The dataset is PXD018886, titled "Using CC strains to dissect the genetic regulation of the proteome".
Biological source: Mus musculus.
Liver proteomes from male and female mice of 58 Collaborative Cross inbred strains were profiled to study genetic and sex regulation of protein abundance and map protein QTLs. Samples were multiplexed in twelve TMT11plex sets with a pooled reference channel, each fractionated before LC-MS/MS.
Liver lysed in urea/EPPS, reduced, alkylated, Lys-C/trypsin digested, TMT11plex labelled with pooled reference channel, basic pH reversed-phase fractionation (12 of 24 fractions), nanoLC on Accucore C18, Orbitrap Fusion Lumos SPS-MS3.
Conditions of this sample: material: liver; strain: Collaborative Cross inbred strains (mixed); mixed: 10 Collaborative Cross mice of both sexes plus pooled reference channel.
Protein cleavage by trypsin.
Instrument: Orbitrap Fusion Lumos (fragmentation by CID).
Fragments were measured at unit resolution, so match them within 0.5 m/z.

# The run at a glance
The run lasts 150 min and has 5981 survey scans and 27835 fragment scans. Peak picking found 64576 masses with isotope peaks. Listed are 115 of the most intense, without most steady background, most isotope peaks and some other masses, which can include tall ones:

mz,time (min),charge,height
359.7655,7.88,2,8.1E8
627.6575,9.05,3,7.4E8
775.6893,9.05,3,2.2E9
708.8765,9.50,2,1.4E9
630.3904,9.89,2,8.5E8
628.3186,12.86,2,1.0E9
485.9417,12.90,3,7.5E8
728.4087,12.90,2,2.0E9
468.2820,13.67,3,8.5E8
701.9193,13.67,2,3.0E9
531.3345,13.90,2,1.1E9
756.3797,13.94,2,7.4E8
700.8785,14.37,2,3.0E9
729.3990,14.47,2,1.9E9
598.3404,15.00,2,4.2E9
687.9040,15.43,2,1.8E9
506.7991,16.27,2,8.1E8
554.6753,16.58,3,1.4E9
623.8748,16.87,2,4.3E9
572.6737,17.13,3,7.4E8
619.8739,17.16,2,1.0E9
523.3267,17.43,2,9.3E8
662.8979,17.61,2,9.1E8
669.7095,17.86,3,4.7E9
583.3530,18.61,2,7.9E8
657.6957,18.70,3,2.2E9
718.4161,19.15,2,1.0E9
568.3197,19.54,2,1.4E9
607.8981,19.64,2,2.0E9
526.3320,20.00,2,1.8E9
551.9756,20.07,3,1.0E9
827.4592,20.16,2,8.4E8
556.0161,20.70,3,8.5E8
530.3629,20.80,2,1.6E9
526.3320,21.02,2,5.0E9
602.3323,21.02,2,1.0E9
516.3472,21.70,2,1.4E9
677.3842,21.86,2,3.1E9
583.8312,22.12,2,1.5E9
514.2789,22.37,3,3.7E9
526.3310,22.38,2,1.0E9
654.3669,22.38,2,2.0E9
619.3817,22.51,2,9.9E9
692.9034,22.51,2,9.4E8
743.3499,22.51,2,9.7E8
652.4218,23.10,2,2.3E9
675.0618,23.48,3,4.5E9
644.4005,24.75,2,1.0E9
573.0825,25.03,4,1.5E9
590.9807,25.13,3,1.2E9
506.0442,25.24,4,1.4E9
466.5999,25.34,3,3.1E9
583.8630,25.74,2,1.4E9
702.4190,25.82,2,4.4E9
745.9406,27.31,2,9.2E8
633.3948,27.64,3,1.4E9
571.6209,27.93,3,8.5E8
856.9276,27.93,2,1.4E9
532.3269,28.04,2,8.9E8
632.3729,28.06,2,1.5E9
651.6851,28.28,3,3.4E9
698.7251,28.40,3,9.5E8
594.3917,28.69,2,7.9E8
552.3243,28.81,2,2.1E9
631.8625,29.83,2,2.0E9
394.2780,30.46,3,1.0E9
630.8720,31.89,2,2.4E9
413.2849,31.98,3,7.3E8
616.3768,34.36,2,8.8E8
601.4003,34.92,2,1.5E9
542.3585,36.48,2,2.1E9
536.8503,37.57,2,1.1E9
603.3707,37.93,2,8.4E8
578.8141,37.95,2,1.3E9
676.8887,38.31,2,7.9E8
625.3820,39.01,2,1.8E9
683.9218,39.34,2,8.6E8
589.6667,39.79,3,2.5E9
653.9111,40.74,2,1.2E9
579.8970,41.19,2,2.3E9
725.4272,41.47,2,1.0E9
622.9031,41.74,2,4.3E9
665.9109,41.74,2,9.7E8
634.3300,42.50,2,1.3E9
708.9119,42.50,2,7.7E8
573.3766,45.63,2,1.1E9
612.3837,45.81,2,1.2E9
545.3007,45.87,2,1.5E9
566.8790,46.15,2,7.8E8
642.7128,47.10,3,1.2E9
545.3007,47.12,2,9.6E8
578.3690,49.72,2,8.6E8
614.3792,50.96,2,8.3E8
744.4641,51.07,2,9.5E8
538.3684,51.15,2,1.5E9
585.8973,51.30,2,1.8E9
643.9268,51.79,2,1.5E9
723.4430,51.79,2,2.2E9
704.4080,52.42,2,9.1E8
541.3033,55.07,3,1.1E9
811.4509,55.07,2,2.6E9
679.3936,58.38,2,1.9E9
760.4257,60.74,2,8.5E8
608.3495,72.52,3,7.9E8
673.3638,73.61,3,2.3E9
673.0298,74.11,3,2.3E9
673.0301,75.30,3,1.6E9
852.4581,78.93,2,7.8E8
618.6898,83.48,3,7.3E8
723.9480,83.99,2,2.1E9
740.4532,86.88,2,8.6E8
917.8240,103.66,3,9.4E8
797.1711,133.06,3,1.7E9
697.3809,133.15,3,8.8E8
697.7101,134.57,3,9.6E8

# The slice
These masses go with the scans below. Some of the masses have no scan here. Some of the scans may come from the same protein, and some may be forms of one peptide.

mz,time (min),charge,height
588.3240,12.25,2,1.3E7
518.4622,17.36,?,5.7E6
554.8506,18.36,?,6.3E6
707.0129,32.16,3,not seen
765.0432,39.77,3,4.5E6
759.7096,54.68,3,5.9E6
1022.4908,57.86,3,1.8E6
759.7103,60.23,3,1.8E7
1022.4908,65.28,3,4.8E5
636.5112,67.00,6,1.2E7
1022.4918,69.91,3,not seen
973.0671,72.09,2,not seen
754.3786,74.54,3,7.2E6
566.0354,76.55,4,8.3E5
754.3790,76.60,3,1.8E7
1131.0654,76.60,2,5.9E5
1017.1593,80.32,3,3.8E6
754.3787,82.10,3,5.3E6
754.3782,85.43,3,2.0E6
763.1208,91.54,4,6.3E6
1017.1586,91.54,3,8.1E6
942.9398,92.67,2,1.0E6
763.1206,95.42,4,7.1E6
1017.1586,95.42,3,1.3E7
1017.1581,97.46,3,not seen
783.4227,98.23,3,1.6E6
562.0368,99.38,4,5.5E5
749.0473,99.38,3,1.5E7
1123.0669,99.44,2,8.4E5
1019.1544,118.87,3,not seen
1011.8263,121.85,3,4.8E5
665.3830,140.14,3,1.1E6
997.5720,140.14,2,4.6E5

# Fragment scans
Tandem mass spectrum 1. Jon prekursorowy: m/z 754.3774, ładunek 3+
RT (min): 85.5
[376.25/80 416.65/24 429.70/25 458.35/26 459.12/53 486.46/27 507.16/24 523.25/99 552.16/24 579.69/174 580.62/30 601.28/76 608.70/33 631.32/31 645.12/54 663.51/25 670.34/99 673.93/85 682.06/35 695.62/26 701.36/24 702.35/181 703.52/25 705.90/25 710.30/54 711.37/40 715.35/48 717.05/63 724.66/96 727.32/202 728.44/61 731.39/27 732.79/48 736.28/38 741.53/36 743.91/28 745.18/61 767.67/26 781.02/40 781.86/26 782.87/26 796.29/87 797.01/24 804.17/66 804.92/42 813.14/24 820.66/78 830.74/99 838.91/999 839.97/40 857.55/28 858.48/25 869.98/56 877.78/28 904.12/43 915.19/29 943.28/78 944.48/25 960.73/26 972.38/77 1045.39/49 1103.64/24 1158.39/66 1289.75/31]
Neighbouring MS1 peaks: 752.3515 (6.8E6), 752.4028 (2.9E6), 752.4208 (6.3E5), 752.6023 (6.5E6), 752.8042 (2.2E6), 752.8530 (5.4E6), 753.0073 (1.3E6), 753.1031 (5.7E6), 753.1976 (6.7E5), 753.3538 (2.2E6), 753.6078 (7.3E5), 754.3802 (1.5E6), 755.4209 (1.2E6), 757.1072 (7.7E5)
Suggested sequence: [TMT6plex]-VADEC[Carbamidomethyl]IQIMGGMGFM[Oxidation]K[TMT6plex]
Estimated confidence: high
Fragment matches: 727.32 [y4]; 702.35 [b11++]; 579.69 [b8++]; 523.25 [y2]; 670.34 [y3]; 796.29 [b13++]; 673.93 [b10++]; 376.25 [y1]; 972.38 [y7]; 728.44 [y4 iso1]; 710.30 [y4-NH3]; 1045.39 [b7]; 608.70 [y9++]; 552.16 [y8++]

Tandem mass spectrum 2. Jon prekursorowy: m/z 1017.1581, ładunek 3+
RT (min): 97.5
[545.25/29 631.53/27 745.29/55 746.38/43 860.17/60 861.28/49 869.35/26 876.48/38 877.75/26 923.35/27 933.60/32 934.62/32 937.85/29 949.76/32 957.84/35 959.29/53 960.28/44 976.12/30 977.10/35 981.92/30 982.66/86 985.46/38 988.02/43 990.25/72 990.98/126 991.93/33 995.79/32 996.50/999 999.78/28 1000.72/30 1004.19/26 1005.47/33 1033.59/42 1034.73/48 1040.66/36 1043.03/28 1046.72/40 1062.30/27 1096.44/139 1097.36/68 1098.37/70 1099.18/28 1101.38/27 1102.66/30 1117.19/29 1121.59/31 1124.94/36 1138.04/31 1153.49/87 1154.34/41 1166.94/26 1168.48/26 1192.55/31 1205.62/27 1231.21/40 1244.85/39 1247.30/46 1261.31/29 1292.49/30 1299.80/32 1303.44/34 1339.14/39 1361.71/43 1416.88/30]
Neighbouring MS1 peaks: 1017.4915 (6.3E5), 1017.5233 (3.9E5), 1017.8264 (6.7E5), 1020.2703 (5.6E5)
Suggested sequence: [TMT6plex]-VSM[Oxidation]PIC[Carbamidomethyl]VGATAMQC[Carbamidomethyl]MAHVDGELATVR
Estimated confidence: low
Fragment matches: 1096.44 [y10]; 1153.49 [b19++]; 1097.36 [y10 iso1]; 860.17 [y8]; 745.29 [y7]; 959.29 [y9]

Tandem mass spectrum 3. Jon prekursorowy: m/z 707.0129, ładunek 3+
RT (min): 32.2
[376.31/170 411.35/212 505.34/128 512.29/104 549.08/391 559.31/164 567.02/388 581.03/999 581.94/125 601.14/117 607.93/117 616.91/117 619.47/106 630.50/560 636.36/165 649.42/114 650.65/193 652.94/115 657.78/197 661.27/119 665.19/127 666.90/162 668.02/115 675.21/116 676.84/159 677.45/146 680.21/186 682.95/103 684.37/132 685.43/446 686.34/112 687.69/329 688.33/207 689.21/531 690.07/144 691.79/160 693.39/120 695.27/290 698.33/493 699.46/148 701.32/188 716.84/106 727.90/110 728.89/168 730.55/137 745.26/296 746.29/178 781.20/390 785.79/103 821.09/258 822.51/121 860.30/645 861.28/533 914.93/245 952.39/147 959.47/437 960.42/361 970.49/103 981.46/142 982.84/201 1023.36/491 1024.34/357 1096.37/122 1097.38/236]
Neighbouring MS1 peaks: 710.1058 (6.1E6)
Suggested sequence: [TMT6plex]-TAMQC[Carbamidomethyl]MAHVDGELATVR
Estimated confidence: high
Fragment matches: 581.03 [b8++]; 860.30 [y8]; 630.50 [b9++]; 1023.36 [b7]; 959.47 [y9]; 549.08 [y10++]; 781.20 [b12++]; 1024.34 [b7 iso1]; 687.69 [b10++]; 745.26 [y7]; 688.33 [y6]; 746.29 [y7 iso1]; 559.31 [y5]; 952.39 [b6]; 1096.37 [y10]; 661.27 [b4]

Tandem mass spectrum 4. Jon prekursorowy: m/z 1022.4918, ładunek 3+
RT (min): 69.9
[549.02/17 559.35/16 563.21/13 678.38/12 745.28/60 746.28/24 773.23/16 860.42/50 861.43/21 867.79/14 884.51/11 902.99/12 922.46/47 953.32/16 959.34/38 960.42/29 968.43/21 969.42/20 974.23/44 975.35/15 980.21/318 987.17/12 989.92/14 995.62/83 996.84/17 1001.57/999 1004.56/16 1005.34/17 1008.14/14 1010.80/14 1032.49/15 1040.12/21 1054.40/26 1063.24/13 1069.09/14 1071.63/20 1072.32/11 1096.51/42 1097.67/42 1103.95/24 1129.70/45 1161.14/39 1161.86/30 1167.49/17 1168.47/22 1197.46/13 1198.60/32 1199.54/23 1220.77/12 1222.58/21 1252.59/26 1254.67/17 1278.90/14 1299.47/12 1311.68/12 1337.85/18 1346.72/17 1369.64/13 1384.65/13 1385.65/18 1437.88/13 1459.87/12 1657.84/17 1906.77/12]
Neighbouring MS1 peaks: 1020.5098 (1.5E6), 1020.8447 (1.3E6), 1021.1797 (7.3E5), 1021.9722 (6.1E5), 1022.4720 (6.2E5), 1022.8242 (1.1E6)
Against scan 3, this peptide measures about 946.44 Da heavier. Shared peaks include scan 3's y7, y8, y9 and y10. Shifted by that mass, divided by the ion's charge: scan 3's b8++ to 1054.40 (b17++ here), b9++ to 1103.95 (b18++ here), b10++ to 1161.14 (b19++ here).
Suggested sequence: [TMT6plex]-VSM[Oxidation]PIC[Carbamidomethyl]VGATAM[Oxidation]QC[Carbamidomethyl]MAHVDGELATVR
Estimated confidence: medium
Alternatives: [TMT6plex]-VSM[Oxidation]PIC[Carbamidomethyl]VGATAMQC[Carbamidomethyl]M[Oxidation]AHVDGELATVR [very low]
Positional isomers that this scan does not fully resolve.
Fragment matches under the best match: 980.21 [y18-H2O++]; 745.28 [y7]; 860.42 [y8]; 1096.51 [y10]; 1161.14 [b19++]; 959.34 [y9]; 960.42 [y9 iso1]; 1054.40 [b17++]; 746.28 [y7 iso1]; 1103.95 [b18++]; 861.43 [y8 iso1]; 1071.63 [b8-H2O]

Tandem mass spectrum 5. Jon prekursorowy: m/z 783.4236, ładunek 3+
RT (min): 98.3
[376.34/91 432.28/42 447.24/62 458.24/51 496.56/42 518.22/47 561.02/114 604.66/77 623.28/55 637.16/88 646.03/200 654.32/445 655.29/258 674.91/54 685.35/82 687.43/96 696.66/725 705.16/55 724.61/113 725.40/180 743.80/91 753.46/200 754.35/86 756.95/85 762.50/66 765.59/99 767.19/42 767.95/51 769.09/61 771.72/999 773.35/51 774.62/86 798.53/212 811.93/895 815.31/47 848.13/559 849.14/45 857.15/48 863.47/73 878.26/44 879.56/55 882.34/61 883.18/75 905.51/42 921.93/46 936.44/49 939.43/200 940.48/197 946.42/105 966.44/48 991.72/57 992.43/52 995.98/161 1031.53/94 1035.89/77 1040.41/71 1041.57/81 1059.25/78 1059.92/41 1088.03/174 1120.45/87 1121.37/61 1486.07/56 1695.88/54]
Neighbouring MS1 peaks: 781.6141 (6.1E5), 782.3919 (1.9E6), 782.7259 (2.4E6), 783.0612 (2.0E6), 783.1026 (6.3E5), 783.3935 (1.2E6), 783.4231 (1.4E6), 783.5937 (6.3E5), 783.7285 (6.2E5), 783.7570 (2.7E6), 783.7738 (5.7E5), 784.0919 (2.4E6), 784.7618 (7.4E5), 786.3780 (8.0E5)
Suggested sequence: [TMT6plex]-ELSDFGLESTTGEVPVVAIR
Estimated confidence: fairly high
Fragment matches: 696.66 [b11-H2O++]; 848.13 [b14++]; 654.32 [y6]; 798.53 [b13++]; 753.46 [y7]; 939.43 [y9]; 646.03 [b10-H2O++]; 1088.03 [b19++]; 995.98 [y19++ or b17++]; 561.02 [b8++]; 946.42 [b16++]; 1031.53 [b18++]; 637.16 [y6-NH3]; 1120.45 [b8]; 754.35 [y7 iso1]; 1040.41 [y10]; 1121.37 [b8 iso1]; 882.34 [y8]; 458.24 [y4]; 878.26 [b6]

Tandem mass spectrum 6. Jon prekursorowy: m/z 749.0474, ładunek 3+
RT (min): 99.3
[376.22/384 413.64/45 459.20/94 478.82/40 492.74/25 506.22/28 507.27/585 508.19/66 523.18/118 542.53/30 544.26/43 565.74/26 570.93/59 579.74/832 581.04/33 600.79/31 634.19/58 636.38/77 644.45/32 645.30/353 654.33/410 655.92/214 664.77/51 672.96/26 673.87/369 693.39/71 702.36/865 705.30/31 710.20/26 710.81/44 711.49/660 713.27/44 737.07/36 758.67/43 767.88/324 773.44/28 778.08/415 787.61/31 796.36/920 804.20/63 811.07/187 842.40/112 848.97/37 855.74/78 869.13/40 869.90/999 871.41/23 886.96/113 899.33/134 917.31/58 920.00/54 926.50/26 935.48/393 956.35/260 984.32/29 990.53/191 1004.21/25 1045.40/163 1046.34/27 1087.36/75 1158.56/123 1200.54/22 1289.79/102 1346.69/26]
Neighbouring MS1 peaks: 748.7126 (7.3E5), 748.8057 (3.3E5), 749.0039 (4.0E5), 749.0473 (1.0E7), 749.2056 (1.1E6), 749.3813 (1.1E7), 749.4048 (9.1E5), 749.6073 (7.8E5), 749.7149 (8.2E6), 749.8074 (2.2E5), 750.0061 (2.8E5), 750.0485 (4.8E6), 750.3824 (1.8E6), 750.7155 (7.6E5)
Compared with scan 1, this peptide measures about 15.99 Da lighter. The peaks in common include scan 1's b7, b8++, b10++, b11++, b13++ and y1. Moved by the same mass, divided by the ion's charge: scan 1's y2 to 507.27, y3 to 654.33, y4 to 711.49, y7 to 956.35, y8++ to 544.26.
Suggested sequence: [TMT6plex]-VADEC[Carbamidomethyl]IQIMGGMGFMK[TMT6plex]
Estimated confidence: high
Fragment matches: 869.90 [b14++]; 796.36 [b13++]; 702.36 [b11++]; 579.74 [b8++]; 711.49 [y4]; 507.27 [y2]; 654.33 [y3]; 935.48 [b15++]; 376.22 [y1]; 673.87 [b10++]; 645.30 [b9++]; 767.88 [b12++]; 956.35 [y7]; 655.92 [y10-H2O++]; 1045.40 [b7]; 899.33 [y6]; 1158.56 [b8]; 523.18 [b7++]; 842.40 [y5]; 1289.79 [b9]; 459.20 [b6++]; 508.19 [y2 iso1]; 804.20 [b5]; 917.31 [b6]; 544.26 [y8++]; 478.82 [y7++]; 644.45 [b4]; 600.79 [y9++]; 1046.34 [b7 iso1]; 1346.69 [b10]; 926.50 [b15-H2O++]; 1200.54 [y9]

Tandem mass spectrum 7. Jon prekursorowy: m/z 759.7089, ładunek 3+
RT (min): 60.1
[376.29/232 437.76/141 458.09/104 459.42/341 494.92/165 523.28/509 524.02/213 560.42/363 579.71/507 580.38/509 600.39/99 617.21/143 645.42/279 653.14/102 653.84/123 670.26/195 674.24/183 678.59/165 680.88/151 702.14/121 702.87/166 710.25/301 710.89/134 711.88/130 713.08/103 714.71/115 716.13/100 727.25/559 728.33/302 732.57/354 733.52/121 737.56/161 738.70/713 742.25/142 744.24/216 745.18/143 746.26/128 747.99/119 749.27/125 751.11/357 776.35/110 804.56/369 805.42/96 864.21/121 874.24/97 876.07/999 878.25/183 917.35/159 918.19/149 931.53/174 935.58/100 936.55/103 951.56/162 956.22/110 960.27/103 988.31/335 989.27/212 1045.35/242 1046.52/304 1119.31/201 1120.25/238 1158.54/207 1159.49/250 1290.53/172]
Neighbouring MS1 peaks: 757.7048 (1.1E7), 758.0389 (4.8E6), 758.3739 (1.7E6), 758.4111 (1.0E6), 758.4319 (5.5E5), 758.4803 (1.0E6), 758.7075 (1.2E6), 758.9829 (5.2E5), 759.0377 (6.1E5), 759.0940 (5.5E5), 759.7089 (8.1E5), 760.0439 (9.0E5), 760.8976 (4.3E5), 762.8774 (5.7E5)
Relative to scan 1, the neutral mass is about 15.99 Da heavier. Recurring here: scan 1's b7, b8++, b11++, y1, y2, y3 and y4. Shifted by that mass, divided by the ion's charge: that scan's b13++ to 804.56, y7 to 988.31, y8++ to 560.42.
Suggested sequence: [TMT6plex]-VADEC[Carbamidomethyl]IQIMGGM[Oxidation]GFM[Oxidation]K[TMT6plex]
Estimated confidence: high
Fragment matches: 727.25 [y4]; 523.28 [y2]; 579.71 [b8++]; 804.56 [b13++]; 560.42 [y8++]; 988.31 [y7]; 728.33 [y4 iso1]; 645.42 [b9++]; 1045.35 [b7]; 376.29 [y1]; 989.27 [y7 iso1]; 1158.54 [b8]; 1119.31 [y8]; 670.26 [y3]; 931.53 [y6]; 494.92 [y7++]; 951.56 [b15++]; 737.56 [y11++]; 917.35 [b6]; 680.88 [y10++]; 617.21 [y9++]; 437.76 [y5++]; 702.14 [b11++]; 776.35 [b12++ or a5]; 874.24 [y5]

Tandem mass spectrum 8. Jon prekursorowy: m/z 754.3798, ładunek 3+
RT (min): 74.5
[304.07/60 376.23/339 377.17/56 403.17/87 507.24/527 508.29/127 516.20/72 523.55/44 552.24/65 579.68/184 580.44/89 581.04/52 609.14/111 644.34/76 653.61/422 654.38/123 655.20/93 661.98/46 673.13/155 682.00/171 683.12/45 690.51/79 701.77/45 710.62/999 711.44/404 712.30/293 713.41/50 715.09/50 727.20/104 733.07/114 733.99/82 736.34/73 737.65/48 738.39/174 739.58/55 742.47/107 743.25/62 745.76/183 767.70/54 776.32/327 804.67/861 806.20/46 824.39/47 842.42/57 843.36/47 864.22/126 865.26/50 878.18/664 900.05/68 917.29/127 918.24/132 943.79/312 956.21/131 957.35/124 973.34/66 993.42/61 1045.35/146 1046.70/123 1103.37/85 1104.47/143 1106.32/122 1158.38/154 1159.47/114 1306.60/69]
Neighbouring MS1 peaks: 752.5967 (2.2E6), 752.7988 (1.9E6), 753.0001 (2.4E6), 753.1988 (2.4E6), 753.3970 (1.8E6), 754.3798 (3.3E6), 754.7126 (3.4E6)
Same precursor as scan 1, but 11 min earlier. A modification may sit on another residue here, which would move the fragments between the two sites. The peaks in common include scan 1's b7, b8++, y1, y8++ and y9++.
Suggested sequence: [TMT6plex]-VADEC[Carbamidomethyl]IQIM[Oxidation]GGMGFMK[TMT6plex]
Estimated confidence: high
Fragment matches: 710.62 [b11++]; 804.67 [b13++]; 878.18 [b14++]; 507.24 [y2]; 653.61 [b9++]; 376.23 [y1]; 776.32 [b12++ or a5]; 943.79 [b15++]; 579.68 [b8++]; 682.00 [b10++]; 1158.38 [b8]; 1045.35 [b7]; 956.21 [y7]; 508.29 [y2 iso1]; 917.29 [b6]; 1159.47 [b8 iso1]; 609.14 [y9++]; 1103.37 [y8]; 552.24 [y8++]; 842.42 [y5]; 377.17 [y1 iso1]; 824.39 [y5-H2O]

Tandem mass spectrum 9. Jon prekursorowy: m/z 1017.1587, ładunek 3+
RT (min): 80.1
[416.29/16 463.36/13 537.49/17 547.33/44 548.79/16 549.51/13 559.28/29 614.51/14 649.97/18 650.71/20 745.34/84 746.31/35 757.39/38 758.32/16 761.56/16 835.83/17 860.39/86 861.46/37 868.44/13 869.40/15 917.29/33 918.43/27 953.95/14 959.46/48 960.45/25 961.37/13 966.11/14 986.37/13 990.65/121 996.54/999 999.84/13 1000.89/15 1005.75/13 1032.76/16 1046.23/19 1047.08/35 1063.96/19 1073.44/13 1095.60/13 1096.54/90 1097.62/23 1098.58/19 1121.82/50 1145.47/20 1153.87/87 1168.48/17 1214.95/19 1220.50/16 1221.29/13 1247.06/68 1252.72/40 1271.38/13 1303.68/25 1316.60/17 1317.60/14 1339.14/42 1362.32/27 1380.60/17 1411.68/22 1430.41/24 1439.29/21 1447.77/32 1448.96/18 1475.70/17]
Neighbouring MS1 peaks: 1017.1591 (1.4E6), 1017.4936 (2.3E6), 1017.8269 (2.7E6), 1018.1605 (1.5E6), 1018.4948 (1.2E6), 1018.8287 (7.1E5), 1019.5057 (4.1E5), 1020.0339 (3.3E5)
Relative to scan 3, the neutral mass is about 930.44 Da heavier. Shared peaks include scan 3's y5, y7, y8, y9 and y10.
Suggested sequence: [TMT6plex]-VSMPIC[Carbamidomethyl]VGATAMQC[Carbamidomethyl]M[Oxidation]AHVDGELATVR
Estimated confidence: medium
Alternatives: [TMT6plex]-VSMPIC[Carbamidomethyl]VGATAM[Oxidation]QC[Carbamidomethyl]MAHVDGELATVR [very low]
Positional isomers that this scan does not fully resolve.
Fragment matches under the best match: 1096.54 [y10]; 860.39 [y8]; 745.34 [y7]; 959.46 [y9]; 547.33 [b3]; 757.39 [b5]; 861.46 [y8 iso1]; 746.31 [y7 iso1]; 917.29 [b6]; 1447.77 [b12]; 559.28 [y5]; 960.45 [y9 iso1]; 1097.62 [y10 iso1]; 1448.96 [b12 iso1]; 758.32 [b5 iso1]

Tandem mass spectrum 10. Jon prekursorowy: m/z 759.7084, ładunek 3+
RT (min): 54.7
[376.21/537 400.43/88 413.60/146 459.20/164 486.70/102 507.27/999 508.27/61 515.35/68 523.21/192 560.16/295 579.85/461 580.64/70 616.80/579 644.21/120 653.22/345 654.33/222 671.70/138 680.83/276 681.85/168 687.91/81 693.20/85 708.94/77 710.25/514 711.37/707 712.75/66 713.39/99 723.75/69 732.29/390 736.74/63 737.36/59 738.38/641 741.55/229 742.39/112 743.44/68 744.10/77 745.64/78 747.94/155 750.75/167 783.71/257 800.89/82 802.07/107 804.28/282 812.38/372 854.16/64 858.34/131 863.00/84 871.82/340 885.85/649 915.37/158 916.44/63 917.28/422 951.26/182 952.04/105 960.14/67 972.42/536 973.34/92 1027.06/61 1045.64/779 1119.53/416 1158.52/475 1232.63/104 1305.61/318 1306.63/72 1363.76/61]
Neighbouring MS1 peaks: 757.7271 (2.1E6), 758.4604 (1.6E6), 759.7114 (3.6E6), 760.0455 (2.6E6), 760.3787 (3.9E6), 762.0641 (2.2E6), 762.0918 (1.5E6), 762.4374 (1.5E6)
Same precursor as scan 7, but 5 min earlier. A modification may sit on another residue here, which would move the fragments between the two sites. Shared peaks include scan 7's b8++, b15++, y1, y8, y8++, y9++, y10++ and y11++.
Suggested sequence: [TMT6plex]-VADEC[Carbamidomethyl]IQIM[Oxidation]GGM[Oxidation]GFMK[TMT6plex]
Estimated confidence: high
Fragment matches: 507.27 [y2]; 711.37 [y4]; 885.85 [b14++]; 616.80 [y9++]; 376.21 [y1]; 972.42 [y7]; 710.25 [b11++]; 1158.52 [b8]; 579.85 [b8++]; 917.28 [b6]; 1119.53 [y8]; 812.38 [b13++]; 653.22 [b9++]; 1305.61 [b9]; 560.16 [y8++]; 804.28 [b5]; 680.83 [y10++]; 783.71 [b12++]; 654.33 [y3]; 523.21 [b7++]; 951.26 [b15++]; 459.20 [b6++]; 915.37 [y6]; 858.34 [y5]; 644.21 [b4 or b9-H2O++]; 1232.63 [y9]; 486.70 [y7++]; 973.34 [y7 iso1]; 1306.63 [b9 iso1]; 515.35 [b3]; 916.44 [y6 iso1]; 508.27 [y2 iso1]; 737.36 [y11++]

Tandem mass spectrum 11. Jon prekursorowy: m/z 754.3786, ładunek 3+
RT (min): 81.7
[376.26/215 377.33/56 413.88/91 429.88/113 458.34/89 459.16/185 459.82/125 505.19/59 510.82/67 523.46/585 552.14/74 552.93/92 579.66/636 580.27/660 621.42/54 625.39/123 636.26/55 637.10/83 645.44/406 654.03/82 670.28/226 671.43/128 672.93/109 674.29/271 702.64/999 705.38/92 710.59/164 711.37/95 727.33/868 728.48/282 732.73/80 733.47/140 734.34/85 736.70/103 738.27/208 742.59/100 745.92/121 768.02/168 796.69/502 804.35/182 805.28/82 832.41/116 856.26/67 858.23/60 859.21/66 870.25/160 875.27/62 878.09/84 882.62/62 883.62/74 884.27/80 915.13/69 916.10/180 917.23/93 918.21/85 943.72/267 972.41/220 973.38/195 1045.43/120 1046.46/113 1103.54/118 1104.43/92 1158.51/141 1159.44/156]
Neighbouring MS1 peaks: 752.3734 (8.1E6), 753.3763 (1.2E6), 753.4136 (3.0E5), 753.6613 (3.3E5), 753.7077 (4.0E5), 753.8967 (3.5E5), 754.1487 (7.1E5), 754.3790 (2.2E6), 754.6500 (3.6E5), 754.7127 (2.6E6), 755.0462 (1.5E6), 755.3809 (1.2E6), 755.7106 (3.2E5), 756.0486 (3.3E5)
The same precursor as scan 1, but 4 min earlier. Shared peaks include scan 1's b10++, b11++, b13++, y1, y3, y4, y7 and y8++.
Suggested sequence: [TMT6plex]-VADEC[Carbamidomethyl]IQIMGGMGFM[Oxidation]K[TMT6plex]
Estimated confidence: high
Fragment matches: 702.64 [b11++]; 727.33 [y4]; 580.27 [b8++]; 523.46 [b7++ or y2]; 796.69 [b13++]; 645.44 [b9++]; 728.48 [y4 iso1]; 674.29 [b10++]; 670.28 [y3]; 972.41 [y7]; 376.26 [y1]; 804.35 [b5]; 768.02 [b12++]; 1158.51 [b8]; 671.43 [y3 iso1]; 1045.43 [b7]; 1103.54 [y8]; 429.88 [y5++]; 672.93 [y10++]; 1104.43 [y8 iso1]; 458.34 [y6++]; 805.28 [b5 iso1]; 552.14 [y8++]; 858.23 [y5]; 505.19 [y2-H2O]; 377.33 [y1 iso1]; 636.26 [b9-H2O++]

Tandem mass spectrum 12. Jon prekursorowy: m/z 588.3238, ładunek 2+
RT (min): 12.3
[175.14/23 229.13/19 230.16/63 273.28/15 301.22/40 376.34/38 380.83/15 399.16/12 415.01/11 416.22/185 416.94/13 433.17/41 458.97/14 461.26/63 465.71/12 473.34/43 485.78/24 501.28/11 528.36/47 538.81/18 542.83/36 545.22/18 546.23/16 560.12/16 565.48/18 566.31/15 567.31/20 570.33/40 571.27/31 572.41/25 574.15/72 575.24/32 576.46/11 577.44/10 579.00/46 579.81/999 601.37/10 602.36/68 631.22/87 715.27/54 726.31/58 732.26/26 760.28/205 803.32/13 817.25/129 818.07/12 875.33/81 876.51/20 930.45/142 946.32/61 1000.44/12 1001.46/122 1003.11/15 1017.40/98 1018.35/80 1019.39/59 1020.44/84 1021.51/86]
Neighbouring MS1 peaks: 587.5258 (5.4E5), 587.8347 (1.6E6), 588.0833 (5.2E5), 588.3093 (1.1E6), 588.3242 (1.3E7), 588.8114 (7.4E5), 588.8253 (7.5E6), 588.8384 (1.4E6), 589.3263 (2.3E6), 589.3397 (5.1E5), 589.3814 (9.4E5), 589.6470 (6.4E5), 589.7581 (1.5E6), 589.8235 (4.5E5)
Suggested sequence: [TMT6plex]-AC[Carbamidomethyl]IGEGLAR
Estimated confidence: high
Fragment matches: 760.28 [b5]; 416.22 [y4]; 930.45 [b7]; 817.25 [b6]; 1001.46 [b8]; 631.22 [b4]; 875.33 [y8]; 574.15 [b3]; 602.36 [y6]; 461.26 [b2]; 715.27 [y7]; 433.17 [a2]; 301.22 [b1]; 575.24 [b3 iso1]; 732.26 [a5]; 175.14 [y1]; 876.51 [y8 iso1]; 818.07 [b6 iso1]

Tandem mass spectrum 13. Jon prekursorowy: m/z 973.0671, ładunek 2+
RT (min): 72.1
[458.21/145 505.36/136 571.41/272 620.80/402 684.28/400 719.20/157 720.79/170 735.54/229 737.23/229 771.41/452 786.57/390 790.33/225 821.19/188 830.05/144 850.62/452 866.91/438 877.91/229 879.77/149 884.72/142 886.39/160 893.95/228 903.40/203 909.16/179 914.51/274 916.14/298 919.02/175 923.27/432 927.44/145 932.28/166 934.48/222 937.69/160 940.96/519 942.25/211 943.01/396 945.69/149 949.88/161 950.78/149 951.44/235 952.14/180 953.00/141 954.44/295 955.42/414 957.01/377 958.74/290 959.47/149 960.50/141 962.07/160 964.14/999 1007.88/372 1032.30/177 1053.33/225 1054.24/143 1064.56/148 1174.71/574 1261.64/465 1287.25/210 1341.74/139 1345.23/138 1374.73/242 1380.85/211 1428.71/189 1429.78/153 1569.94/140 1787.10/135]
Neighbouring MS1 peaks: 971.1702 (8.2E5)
Suggested sequence: [TMT6plex]-NNLLSPTQIMVEK[TMT6plex]
Estimated confidence: high
Fragment matches: 964.14 [precursor-H2O++]; 1174.71 [y8]; 1261.64 [y9]; 771.41 [b5]; 684.28 [b4]; 571.41 [b3]; 1374.73 [y10]; 951.44 [b7-H2O]; 735.54 [y4]; 959.47 [y6-NH3]; 458.21 [b2]; 1569.94 [b12]; 1341.74 [b10]; 505.36 [y2]

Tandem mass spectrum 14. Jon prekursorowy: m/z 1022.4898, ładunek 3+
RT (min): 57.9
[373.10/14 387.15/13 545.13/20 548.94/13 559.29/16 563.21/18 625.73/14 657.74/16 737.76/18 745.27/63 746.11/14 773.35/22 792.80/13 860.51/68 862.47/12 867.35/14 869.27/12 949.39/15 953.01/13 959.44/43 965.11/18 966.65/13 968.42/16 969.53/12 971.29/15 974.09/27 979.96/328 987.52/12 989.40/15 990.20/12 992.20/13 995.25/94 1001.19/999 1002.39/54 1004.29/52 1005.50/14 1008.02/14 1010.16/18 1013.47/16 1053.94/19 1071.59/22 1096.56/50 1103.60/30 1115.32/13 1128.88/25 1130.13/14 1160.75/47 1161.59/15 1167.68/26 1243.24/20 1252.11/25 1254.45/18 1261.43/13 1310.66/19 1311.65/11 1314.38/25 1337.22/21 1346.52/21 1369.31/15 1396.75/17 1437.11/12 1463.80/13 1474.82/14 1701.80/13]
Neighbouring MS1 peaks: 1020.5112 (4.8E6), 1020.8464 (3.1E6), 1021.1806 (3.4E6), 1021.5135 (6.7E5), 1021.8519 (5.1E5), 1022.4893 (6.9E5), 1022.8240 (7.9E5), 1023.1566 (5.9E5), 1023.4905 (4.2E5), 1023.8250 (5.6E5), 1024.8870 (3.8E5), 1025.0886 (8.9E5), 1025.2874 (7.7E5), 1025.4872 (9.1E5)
Against scan 3, this peptide measures about 946.43 Da heavier. Shared peaks include scan 3's y7, y8, y9 and y10. Moved by the same mass, divided by the ion's charge: that scan's b9++ to 1103.60 (b18++ here).
Suggested sequence: [TMT6plex]-VSM[Oxidation]PIC[Carbamidomethyl]VGATAMQC[Carbamidomethyl]M[Oxidation]AHVDGELATVR
Estimated confidence: high
Fragment matches: 979.96 [y18-H2O++]; 860.51 [y8]; 745.27 [y7]; 1096.56 [y10]; 1160.75 [b9]; 959.44 [y9]; 1103.60 [b18++]; 1167.68 [y11]; 1252.11 [y23++]; 1071.59 [b8-H2O]; 773.35 [b5]; 1346.52 [b23++]; 1337.22 [b23-H2O++]; 1161.59 [b9 iso1]; 746.11 [y7 iso1]

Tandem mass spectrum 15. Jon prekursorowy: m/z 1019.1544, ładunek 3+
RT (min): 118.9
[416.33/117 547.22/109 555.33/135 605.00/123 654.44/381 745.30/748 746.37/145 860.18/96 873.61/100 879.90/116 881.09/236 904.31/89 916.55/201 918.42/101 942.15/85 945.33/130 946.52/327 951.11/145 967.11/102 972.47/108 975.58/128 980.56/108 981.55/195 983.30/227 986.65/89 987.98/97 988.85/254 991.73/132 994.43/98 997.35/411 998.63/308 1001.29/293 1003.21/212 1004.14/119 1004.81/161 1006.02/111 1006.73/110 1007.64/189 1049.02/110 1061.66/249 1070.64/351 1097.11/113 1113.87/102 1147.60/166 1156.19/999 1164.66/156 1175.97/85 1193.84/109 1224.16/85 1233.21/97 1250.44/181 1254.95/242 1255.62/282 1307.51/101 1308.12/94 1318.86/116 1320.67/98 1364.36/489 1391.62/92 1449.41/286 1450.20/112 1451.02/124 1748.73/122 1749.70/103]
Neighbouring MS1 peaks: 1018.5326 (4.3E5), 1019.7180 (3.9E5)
Suggested sequence: no reliable match

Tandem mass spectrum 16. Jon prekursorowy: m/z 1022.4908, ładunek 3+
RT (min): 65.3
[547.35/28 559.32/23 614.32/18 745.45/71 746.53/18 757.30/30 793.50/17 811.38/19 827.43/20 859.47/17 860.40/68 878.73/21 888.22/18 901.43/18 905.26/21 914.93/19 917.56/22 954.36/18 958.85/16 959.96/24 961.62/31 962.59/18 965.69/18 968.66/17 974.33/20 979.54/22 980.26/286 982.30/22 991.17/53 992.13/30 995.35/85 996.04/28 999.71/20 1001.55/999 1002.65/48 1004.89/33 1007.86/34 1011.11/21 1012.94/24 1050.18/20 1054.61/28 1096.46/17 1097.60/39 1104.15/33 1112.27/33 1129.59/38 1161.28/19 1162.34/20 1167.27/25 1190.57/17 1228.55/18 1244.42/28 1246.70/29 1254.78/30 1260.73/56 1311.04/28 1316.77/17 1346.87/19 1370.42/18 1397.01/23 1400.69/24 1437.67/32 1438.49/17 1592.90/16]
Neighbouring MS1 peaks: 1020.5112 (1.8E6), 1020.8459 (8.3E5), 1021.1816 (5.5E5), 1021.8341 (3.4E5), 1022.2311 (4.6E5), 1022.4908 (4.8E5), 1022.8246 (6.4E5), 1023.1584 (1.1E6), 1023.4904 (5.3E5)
Compared with scan 3, this peptide measures about 946.43 Da heavier. Shared peaks include scan 3's y5, y7 and y8.
Suggested sequence: [TMT6plex]-VSMPIC[Carbamidomethyl]VGATAM[Oxidation]QC[Carbamidomethyl]M[Oxidation]AHVDGELATVR
Estimated confidence: fairly high
Fragment matches: 745.45 [y7]; 860.40 [y8]; 961.62 [y17++]; 757.30 [b5]; 547.35 [b3]; 559.32 [y5]; 917.56 [b6]; 746.53 [y7 iso1]

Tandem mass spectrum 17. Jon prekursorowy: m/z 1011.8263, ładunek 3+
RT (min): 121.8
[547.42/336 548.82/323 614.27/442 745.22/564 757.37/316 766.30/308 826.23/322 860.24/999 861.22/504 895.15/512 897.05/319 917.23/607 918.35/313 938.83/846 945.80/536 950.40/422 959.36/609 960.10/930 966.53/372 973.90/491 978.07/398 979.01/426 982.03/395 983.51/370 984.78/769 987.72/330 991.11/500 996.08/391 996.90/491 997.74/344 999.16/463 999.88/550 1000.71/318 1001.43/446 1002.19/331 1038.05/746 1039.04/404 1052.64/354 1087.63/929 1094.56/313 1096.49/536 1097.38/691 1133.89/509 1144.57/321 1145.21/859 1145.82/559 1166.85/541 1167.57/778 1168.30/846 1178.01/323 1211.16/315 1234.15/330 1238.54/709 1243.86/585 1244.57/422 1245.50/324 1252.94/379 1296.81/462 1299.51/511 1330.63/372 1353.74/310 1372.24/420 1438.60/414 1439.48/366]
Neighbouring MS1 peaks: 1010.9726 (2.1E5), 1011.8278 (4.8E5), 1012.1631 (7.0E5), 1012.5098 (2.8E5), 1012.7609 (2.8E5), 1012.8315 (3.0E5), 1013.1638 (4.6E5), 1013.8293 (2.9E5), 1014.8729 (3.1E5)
Compared with scan 14, the neutral mass is about 31.99 Da lighter. Recurring here: scan 14's y7, y8, y9, y10 and y11. Shifted by that mass, divided by the ion's charge: scan 14's b18++ to 1087.63.
Suggested sequence: [TMT6plex]-VSMPIC[Carbamidomethyl]VGATAMQC[Carbamidomethyl]MAHVDGELATVR
Estimated confidence: fairly high
Fragment matches: 860.24 [y8]; 1087.63 [b18++]; 1145.21 [b19++]; 1167.57 [y11]; 1038.05 [b17++]; 959.36 [y9]; 917.23 [b6]; 1243.86 [y23++]; 745.22 [y7]; 945.80 [y17++]; 1096.49 [y10]; 895.15 [y16++]; 861.22 [y8 iso1]; 757.37 [b5]; 918.35 [b6 iso1]

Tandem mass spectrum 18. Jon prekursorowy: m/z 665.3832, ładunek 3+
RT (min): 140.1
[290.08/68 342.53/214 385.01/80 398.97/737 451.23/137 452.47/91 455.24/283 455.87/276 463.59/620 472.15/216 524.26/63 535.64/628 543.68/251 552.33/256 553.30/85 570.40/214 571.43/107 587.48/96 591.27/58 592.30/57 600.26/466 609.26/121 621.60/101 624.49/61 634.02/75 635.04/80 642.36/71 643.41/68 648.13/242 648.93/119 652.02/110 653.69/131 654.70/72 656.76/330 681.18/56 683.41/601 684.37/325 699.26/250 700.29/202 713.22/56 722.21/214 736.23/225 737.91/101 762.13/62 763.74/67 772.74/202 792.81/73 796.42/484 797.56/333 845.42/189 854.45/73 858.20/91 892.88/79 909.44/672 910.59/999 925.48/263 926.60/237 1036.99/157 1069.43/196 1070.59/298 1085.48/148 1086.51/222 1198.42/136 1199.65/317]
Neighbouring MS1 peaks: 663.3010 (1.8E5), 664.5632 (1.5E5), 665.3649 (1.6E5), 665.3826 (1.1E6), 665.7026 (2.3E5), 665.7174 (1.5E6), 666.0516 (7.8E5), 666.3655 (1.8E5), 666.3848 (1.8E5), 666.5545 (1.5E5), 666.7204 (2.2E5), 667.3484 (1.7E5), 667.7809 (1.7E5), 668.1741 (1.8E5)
Suggested sequence: [TMT6plex]-LVQLIEC[Carbamidomethyl]PIFTYLR
Estimated confidence: high
Fragment matches: 910.59 [b13++]; 398.97 [b5++]; 909.44 [y7]; 535.64 [y8++]; 683.41 [b4]; 796.42 [b5]; 600.26 [y9++]; 656.76 [y10++]; 684.37 [b4 iso1]; 455.24 [y7++]; 925.48 [b6]; 552.33 [y4]; 543.68 [b7++]; 699.26 [y5]; 570.40 [b3]; 722.21 [b10++]; 772.74 [b11++]; 1069.43 [y8]; 1085.48 [b7]; 451.23 [y3]; 1198.42 [y9]; 571.43 [b3 iso1]; 681.18 [y5-H2O]

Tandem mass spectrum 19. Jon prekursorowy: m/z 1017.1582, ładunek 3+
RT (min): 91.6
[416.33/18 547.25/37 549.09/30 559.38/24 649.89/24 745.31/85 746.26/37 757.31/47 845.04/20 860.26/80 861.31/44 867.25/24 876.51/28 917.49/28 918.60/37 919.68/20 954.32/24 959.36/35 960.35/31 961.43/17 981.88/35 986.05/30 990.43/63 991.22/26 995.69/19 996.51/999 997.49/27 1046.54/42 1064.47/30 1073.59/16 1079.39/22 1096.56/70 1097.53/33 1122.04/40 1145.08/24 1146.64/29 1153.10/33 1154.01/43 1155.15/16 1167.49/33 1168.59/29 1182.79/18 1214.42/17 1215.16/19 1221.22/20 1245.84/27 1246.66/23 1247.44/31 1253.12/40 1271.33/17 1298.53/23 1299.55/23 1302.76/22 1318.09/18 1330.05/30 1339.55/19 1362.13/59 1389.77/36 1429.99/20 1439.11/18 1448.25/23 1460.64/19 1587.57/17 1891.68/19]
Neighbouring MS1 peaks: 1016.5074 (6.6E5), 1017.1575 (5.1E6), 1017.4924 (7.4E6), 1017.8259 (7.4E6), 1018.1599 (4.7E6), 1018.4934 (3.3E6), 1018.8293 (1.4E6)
Against scan 14, the neutral mass is about 15.99 Da lighter. The peaks in common include that scan's y7, y8, y9, y10 and y11. Moved by the same mass: that scan's b5 to 757.31.
Suggested sequence: [TMT6plex]-VSMPIC[Carbamidomethyl]VGATAM[Oxidation]QC[Carbamidomethyl]MAHVDGELATVR
Estimated confidence: fairly high
Fragment matches: 745.31 [y7]; 860.26 [y8]; 1096.56 [y10]; 757.31 [b5]; 861.31 [y8 iso1]; 547.25 [b3]; 746.26 [y7 iso1]; 959.36 [y9]; 1097.53 [y10 iso1]; 1167.49 [y11]; 1153.10 [b19++]; 1168.59 [y11 iso1]; 876.51 [b14++]; 917.49 [b6]; 559.38 [y5]; 1079.39 [y10-NH3]; 1302.76 [b22++]

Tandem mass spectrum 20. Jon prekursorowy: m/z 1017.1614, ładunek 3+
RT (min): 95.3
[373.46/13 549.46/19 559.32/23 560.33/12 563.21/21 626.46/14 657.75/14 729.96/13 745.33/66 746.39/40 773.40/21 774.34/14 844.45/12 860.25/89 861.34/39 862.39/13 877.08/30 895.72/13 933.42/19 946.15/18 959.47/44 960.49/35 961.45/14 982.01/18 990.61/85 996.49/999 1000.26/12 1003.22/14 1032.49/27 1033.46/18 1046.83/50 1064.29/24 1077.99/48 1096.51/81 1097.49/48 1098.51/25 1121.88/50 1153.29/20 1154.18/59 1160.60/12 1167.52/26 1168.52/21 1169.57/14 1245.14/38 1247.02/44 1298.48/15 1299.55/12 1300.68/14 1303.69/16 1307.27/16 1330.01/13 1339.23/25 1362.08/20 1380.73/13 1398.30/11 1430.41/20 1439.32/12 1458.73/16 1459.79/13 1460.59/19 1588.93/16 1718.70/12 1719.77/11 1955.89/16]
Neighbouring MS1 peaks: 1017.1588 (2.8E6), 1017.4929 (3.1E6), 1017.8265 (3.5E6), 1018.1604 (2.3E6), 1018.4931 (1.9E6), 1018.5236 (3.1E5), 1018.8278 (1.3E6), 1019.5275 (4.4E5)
Same precursor as scan 19, but 4 min later. A modification may sit on another residue here, which would move the fragments between the two sites. Shared peaks include that scan's y5, y7, y8, y9, y10 and y11.
Suggested sequence: [TMT6plex]-VSM[Oxidation]PIC[Carbamidomethyl]VGATAMQC[Carbamidomethyl]MAHVDGELATVR
Estimated confidence: high
Fragment matches: 860.25 [y8]; 1096.51 [y10]; 745.33 [y7]; 1097.49 [y10 iso1]; 959.47 [y9]; 746.39 [y7 iso1]; 861.34 [y8 iso1]; 1032.49 [b7]; 1167.52 [y11]; 559.32 [y5]; 563.21 [b3]; 1168.52 [y11 iso1]; 773.40 [b5]; 933.42 [b6]; 1033.46 [b7 iso1]

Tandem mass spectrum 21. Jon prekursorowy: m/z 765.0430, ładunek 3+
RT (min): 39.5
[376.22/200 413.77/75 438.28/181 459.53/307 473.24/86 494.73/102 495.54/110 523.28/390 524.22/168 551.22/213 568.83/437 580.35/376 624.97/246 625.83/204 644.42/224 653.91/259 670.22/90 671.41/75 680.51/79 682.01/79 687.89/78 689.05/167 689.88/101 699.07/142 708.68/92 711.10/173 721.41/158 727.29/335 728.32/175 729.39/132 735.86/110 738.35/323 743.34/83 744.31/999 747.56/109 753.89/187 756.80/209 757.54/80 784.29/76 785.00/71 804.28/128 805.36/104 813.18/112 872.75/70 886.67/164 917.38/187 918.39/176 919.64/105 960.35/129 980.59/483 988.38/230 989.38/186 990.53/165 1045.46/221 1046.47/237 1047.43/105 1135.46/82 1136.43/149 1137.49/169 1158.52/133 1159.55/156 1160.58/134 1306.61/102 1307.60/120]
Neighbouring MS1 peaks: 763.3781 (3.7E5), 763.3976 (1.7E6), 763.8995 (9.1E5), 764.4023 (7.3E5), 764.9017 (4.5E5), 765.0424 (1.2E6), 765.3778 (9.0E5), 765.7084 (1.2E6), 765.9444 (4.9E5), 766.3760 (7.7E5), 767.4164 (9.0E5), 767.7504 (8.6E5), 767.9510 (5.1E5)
Relative to scan 7, the neutral mass is about 16.00 Da heavier. Recurring here: scan 7's b6, b7, b8, y1, y7 and y7++. Moved by the same mass, divided by the ion's charge: scan 7's y8 to 1135.46, y9++ to 624.97, y10++ to 689.05.
Suggested sequence: [TMT6plex]-VADEC[Carbamidomethyl]IQIM[Oxidation]GGM[Dioxidation]GFMK[TMT6plex]
Estimated confidence: low
Alternatives: [TMT6plex]-VADEC[Carbamidomethyl]IQIM[Oxidation]GGMGFM[Dioxidation]K[TMT6plex] [very low]; [TMT6plex]-VADEC[Carbamidomethyl]IQIMGGM[Dioxidation]GFM[Oxidation]K[TMT6plex] [very low]
Positional isomers that this scan does not fully resolve.
Fragment matches under the best match: 523.28 [b7++]; 624.97 [y9++]; 988.38 [y7]; 644.42 [b9-H2O++ or b4]; 1045.46 [b7]; 376.22 [y1]; 917.38 [b6]; 689.05 [y10++]; 1158.52 [b8]; 804.28 [b5]; 494.73 [y7++]; 1135.46 [y8]; 682.01 [b10++]

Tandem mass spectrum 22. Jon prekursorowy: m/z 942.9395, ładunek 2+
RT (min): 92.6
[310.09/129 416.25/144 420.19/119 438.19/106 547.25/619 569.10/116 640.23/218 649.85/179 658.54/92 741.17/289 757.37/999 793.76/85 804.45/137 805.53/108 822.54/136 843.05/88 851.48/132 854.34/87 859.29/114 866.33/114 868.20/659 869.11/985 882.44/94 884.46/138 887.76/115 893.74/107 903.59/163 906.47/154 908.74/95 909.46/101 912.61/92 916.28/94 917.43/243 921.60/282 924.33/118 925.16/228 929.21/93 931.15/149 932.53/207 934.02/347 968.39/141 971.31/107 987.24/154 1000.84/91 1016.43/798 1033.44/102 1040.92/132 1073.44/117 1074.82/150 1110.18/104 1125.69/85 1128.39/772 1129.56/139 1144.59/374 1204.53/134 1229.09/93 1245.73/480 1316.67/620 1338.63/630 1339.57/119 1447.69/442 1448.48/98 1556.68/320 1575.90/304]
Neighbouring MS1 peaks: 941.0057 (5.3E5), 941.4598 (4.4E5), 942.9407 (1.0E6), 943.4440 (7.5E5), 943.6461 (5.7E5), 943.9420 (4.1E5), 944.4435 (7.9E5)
Against scan 19, the neutral mass is about 1164.59 Da lighter. The peaks in common include scan 19's b3, b5 and b6.
Suggested sequence: [TMT6plex]-VSMPIC[Carbamidomethyl]VGATAMQC[Carbamidomethyl]M
Estimated confidence: high
Fragment matches: 757.37 [b5]; 869.11 [y8]; 1016.43 [b7]; 1128.39 [y10]; 1338.63 [y12]; 1316.67 [b11]; 547.25 [b3]; 1245.73 [b10]; 1447.69 [b12]; 1144.59 [b9]; 934.02 [precursor-H2O++]; 1556.68 [y14]; 1575.90 [b13]; 741.17 [y6]; 917.43 [b6]; 640.23 [y5]; 416.25 [b2]; 968.39 [y9]; 1129.56 [y10 iso1]; 310.09 [y2]; 420.19 [y3-H2O]; 1339.57 [y12 iso1]; 1073.44 [b8]; 569.10 [y4]; 438.19 [y3]

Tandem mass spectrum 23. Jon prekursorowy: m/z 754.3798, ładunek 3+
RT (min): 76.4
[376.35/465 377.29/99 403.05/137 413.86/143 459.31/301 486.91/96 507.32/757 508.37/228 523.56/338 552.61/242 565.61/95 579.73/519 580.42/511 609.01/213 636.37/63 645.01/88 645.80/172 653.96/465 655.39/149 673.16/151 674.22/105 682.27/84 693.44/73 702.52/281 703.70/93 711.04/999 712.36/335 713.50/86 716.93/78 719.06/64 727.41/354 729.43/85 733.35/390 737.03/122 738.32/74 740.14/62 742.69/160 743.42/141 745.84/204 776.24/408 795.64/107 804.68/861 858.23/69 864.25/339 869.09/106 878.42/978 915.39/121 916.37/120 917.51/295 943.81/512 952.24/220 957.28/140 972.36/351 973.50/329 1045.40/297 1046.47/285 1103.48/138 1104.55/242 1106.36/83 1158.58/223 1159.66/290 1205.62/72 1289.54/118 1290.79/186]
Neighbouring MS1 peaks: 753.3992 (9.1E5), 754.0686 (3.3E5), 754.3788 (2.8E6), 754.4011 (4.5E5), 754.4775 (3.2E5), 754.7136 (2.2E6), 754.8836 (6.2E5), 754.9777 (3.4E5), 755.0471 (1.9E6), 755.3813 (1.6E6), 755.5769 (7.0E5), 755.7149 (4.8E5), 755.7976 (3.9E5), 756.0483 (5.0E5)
The same precursor as scan 8, but 2 min later. A modification may sit on another residue here, which would move the fragments between the two sites. Recurring here: that scan's b8++, b13++, b15++, y1, y2, y8, y8++ and y9++.
Suggested sequence: [TMT6plex]-VADEC[Carbamidomethyl]IQIMGGM[Oxidation]GFMK[TMT6plex]
Estimated confidence: high
Fragment matches: 804.68 [b13++]; 507.32 [y2]; 579.73 [b8++]; 943.81 [b15++]; 376.35 [y1]; 776.24 [b12++]; 972.36 [y7]; 1045.40 [b7]; 917.51 [b6]; 702.52 [b11++]; 552.61 [y8++]; 508.37 [y2 iso1]; 1158.58 [b8]; 609.01 [y9++]; 645.80 [b9++]; 673.16 [y10++]; 1103.48 [y8]; 915.39 [y6]; 1289.54 [b9]; 869.09 [b14-H2O++]; 377.29 [y1 iso1]; 486.91 [y7++]; 729.43 [y11++]; 858.23 [y5]

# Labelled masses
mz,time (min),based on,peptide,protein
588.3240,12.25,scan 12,[TMT6plex]-AC[Carbamidomethyl]IGEGLAR,Cyp2c70
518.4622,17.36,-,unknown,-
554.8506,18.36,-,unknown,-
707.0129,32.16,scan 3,[TMT6plex]-TAMQC[Carbamidomethyl]MAHVDGELATVR,Hao1
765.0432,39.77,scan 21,[TMT6plex]-VADEC[Carbamidomethyl]IQIM[Oxidation]GGM[Dioxidation]GFMK[TMT6plex] (site uncertain),Acadvl
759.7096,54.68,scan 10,[TMT6plex]-VADEC[Carbamidomethyl]IQIM[Oxidation]GGM[Oxidation]GFMK[TMT6plex],Acadvl
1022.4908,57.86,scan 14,[TMT6plex]-VSM[Oxidation]PIC[Carbamidomethyl]VGATAMQC[Carbamidomethyl]M[Oxidation]AHVDGELATVR,Hao1
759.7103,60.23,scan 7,[TMT6plex]-VADEC[Carbamidomethyl]IQIMGGM[Oxidation]GFM[Oxidation]K[TMT6plex],Acadvl
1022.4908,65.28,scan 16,[TMT6plex]-VSMPIC[Carbamidomethyl]VGATAM[Oxidation]QC[Carbamidomethyl]M[Oxidation]AHVDGELATVR,Hao1
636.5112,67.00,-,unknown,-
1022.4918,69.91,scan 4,[TMT6plex]-VSM[Oxidation]PIC[Carbamidomethyl]VGATAM[Oxidation]QC[Carbamidomethyl]MAHVDGELATVR (site uncertain),Hao1
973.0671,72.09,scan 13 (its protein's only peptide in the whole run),[TMT6plex]-NNLLSPTQIMVEK[TMT6plex],Rcbtb1 (rests on one peptide)
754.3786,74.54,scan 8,[TMT6plex]-VADEC[Carbamidomethyl]IQIM[Oxidation]GGMGFMK[TMT6plex],Acadvl
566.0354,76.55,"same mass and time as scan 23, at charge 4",[TMT6plex]-VADEC[Carbamidomethyl]IQIMGGM[Oxidation]GFMK[TMT6plex],Acadvl
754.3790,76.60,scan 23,[TMT6plex]-VADEC[Carbamidomethyl]IQIMGGM[Oxidation]GFMK[TMT6plex],Acadvl
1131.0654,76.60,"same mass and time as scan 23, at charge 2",[TMT6plex]-VADEC[Carbamidomethyl]IQIMGGM[Oxidation]GFMK[TMT6plex],Acadvl
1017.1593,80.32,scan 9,[TMT6plex]-VSMPIC[Carbamidomethyl]VGATAMQC[Carbamidomethyl]M[Oxidation]AHVDGELATVR (site uncertain),Hao1
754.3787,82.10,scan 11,[TMT6plex]-VADEC[Carbamidomethyl]IQIMGGMGFM[Oxidation]K[TMT6plex],Acadvl
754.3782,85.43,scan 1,[TMT6plex]-VADEC[Carbamidomethyl]IQIMGGMGFM[Oxidation]K[TMT6plex],Acadvl
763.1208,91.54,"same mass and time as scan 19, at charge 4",[TMT6plex]-VSMPIC[Carbamidomethyl]VGATAM[Oxidation]QC[Carbamidomethyl]MAHVDGELATVR,Hao1
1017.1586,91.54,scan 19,[TMT6plex]-VSMPIC[Carbamidomethyl]VGATAM[Oxidation]QC[Carbamidomethyl]MAHVDGELATVR,Hao1
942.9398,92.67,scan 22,[TMT6plex]-VSMPIC[Carbamidomethyl]VGATAMQC[Carbamidomethyl]M,Hao1
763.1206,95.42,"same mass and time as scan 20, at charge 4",[TMT6plex]-VSM[Oxidation]PIC[Carbamidomethyl]VGATAMQC[Carbamidomethyl]MAHVDGELATVR,Hao1
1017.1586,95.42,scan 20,[TMT6plex]-VSM[Oxidation]PIC[Carbamidomethyl]VGATAMQC[Carbamidomethyl]MAHVDGELATVR,Hao1
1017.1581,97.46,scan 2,[TMT6plex]-VSM[Oxidation]PIC[Carbamidomethyl]VGATAMQC[Carbamidomethyl]MAHVDGELATVR (uncertain),"Hao1, if the peptide is right"
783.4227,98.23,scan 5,[TMT6plex]-ELSDFGLESTTGEVPVVAIR,Pdia3
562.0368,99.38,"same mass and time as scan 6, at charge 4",[TMT6plex]-VADEC[Carbamidomethyl]IQIMGGMGFMK[TMT6plex],Acadvl
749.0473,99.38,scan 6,[TMT6plex]-VADEC[Carbamidomethyl]IQIMGGMGFMK[TMT6plex],Acadvl
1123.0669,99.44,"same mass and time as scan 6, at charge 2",[TMT6plex]-VADEC[Carbamidomethyl]IQIMGGMGFMK[TMT6plex],Acadvl
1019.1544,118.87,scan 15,unknown,-
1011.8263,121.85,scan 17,[TMT6plex]-VSMPIC[Carbamidomethyl]VGATAMQC[Carbamidomethyl]MAHVDGELATVR,Hao1
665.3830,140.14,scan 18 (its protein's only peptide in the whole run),[TMT6plex]-LVQLIEC[Carbamidomethyl]PIFTYLR,Vac14 (rests on one peptide)
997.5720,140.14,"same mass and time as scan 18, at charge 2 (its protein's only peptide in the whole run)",[TMT6plex]-LVQLIEC[Carbamidomethyl]PIFTYLR,Vac14 (rests on one peptide)

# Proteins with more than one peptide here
- Scans 3, 4, 9, 14, 16, 17, 19, 20 and 22: 3 peptides of 2-Hydroxyacid oxidase 1 (Hao1, Q9WU19). These scans cover residues 71-96 of its 370 residues. Scan 2 may belong here too.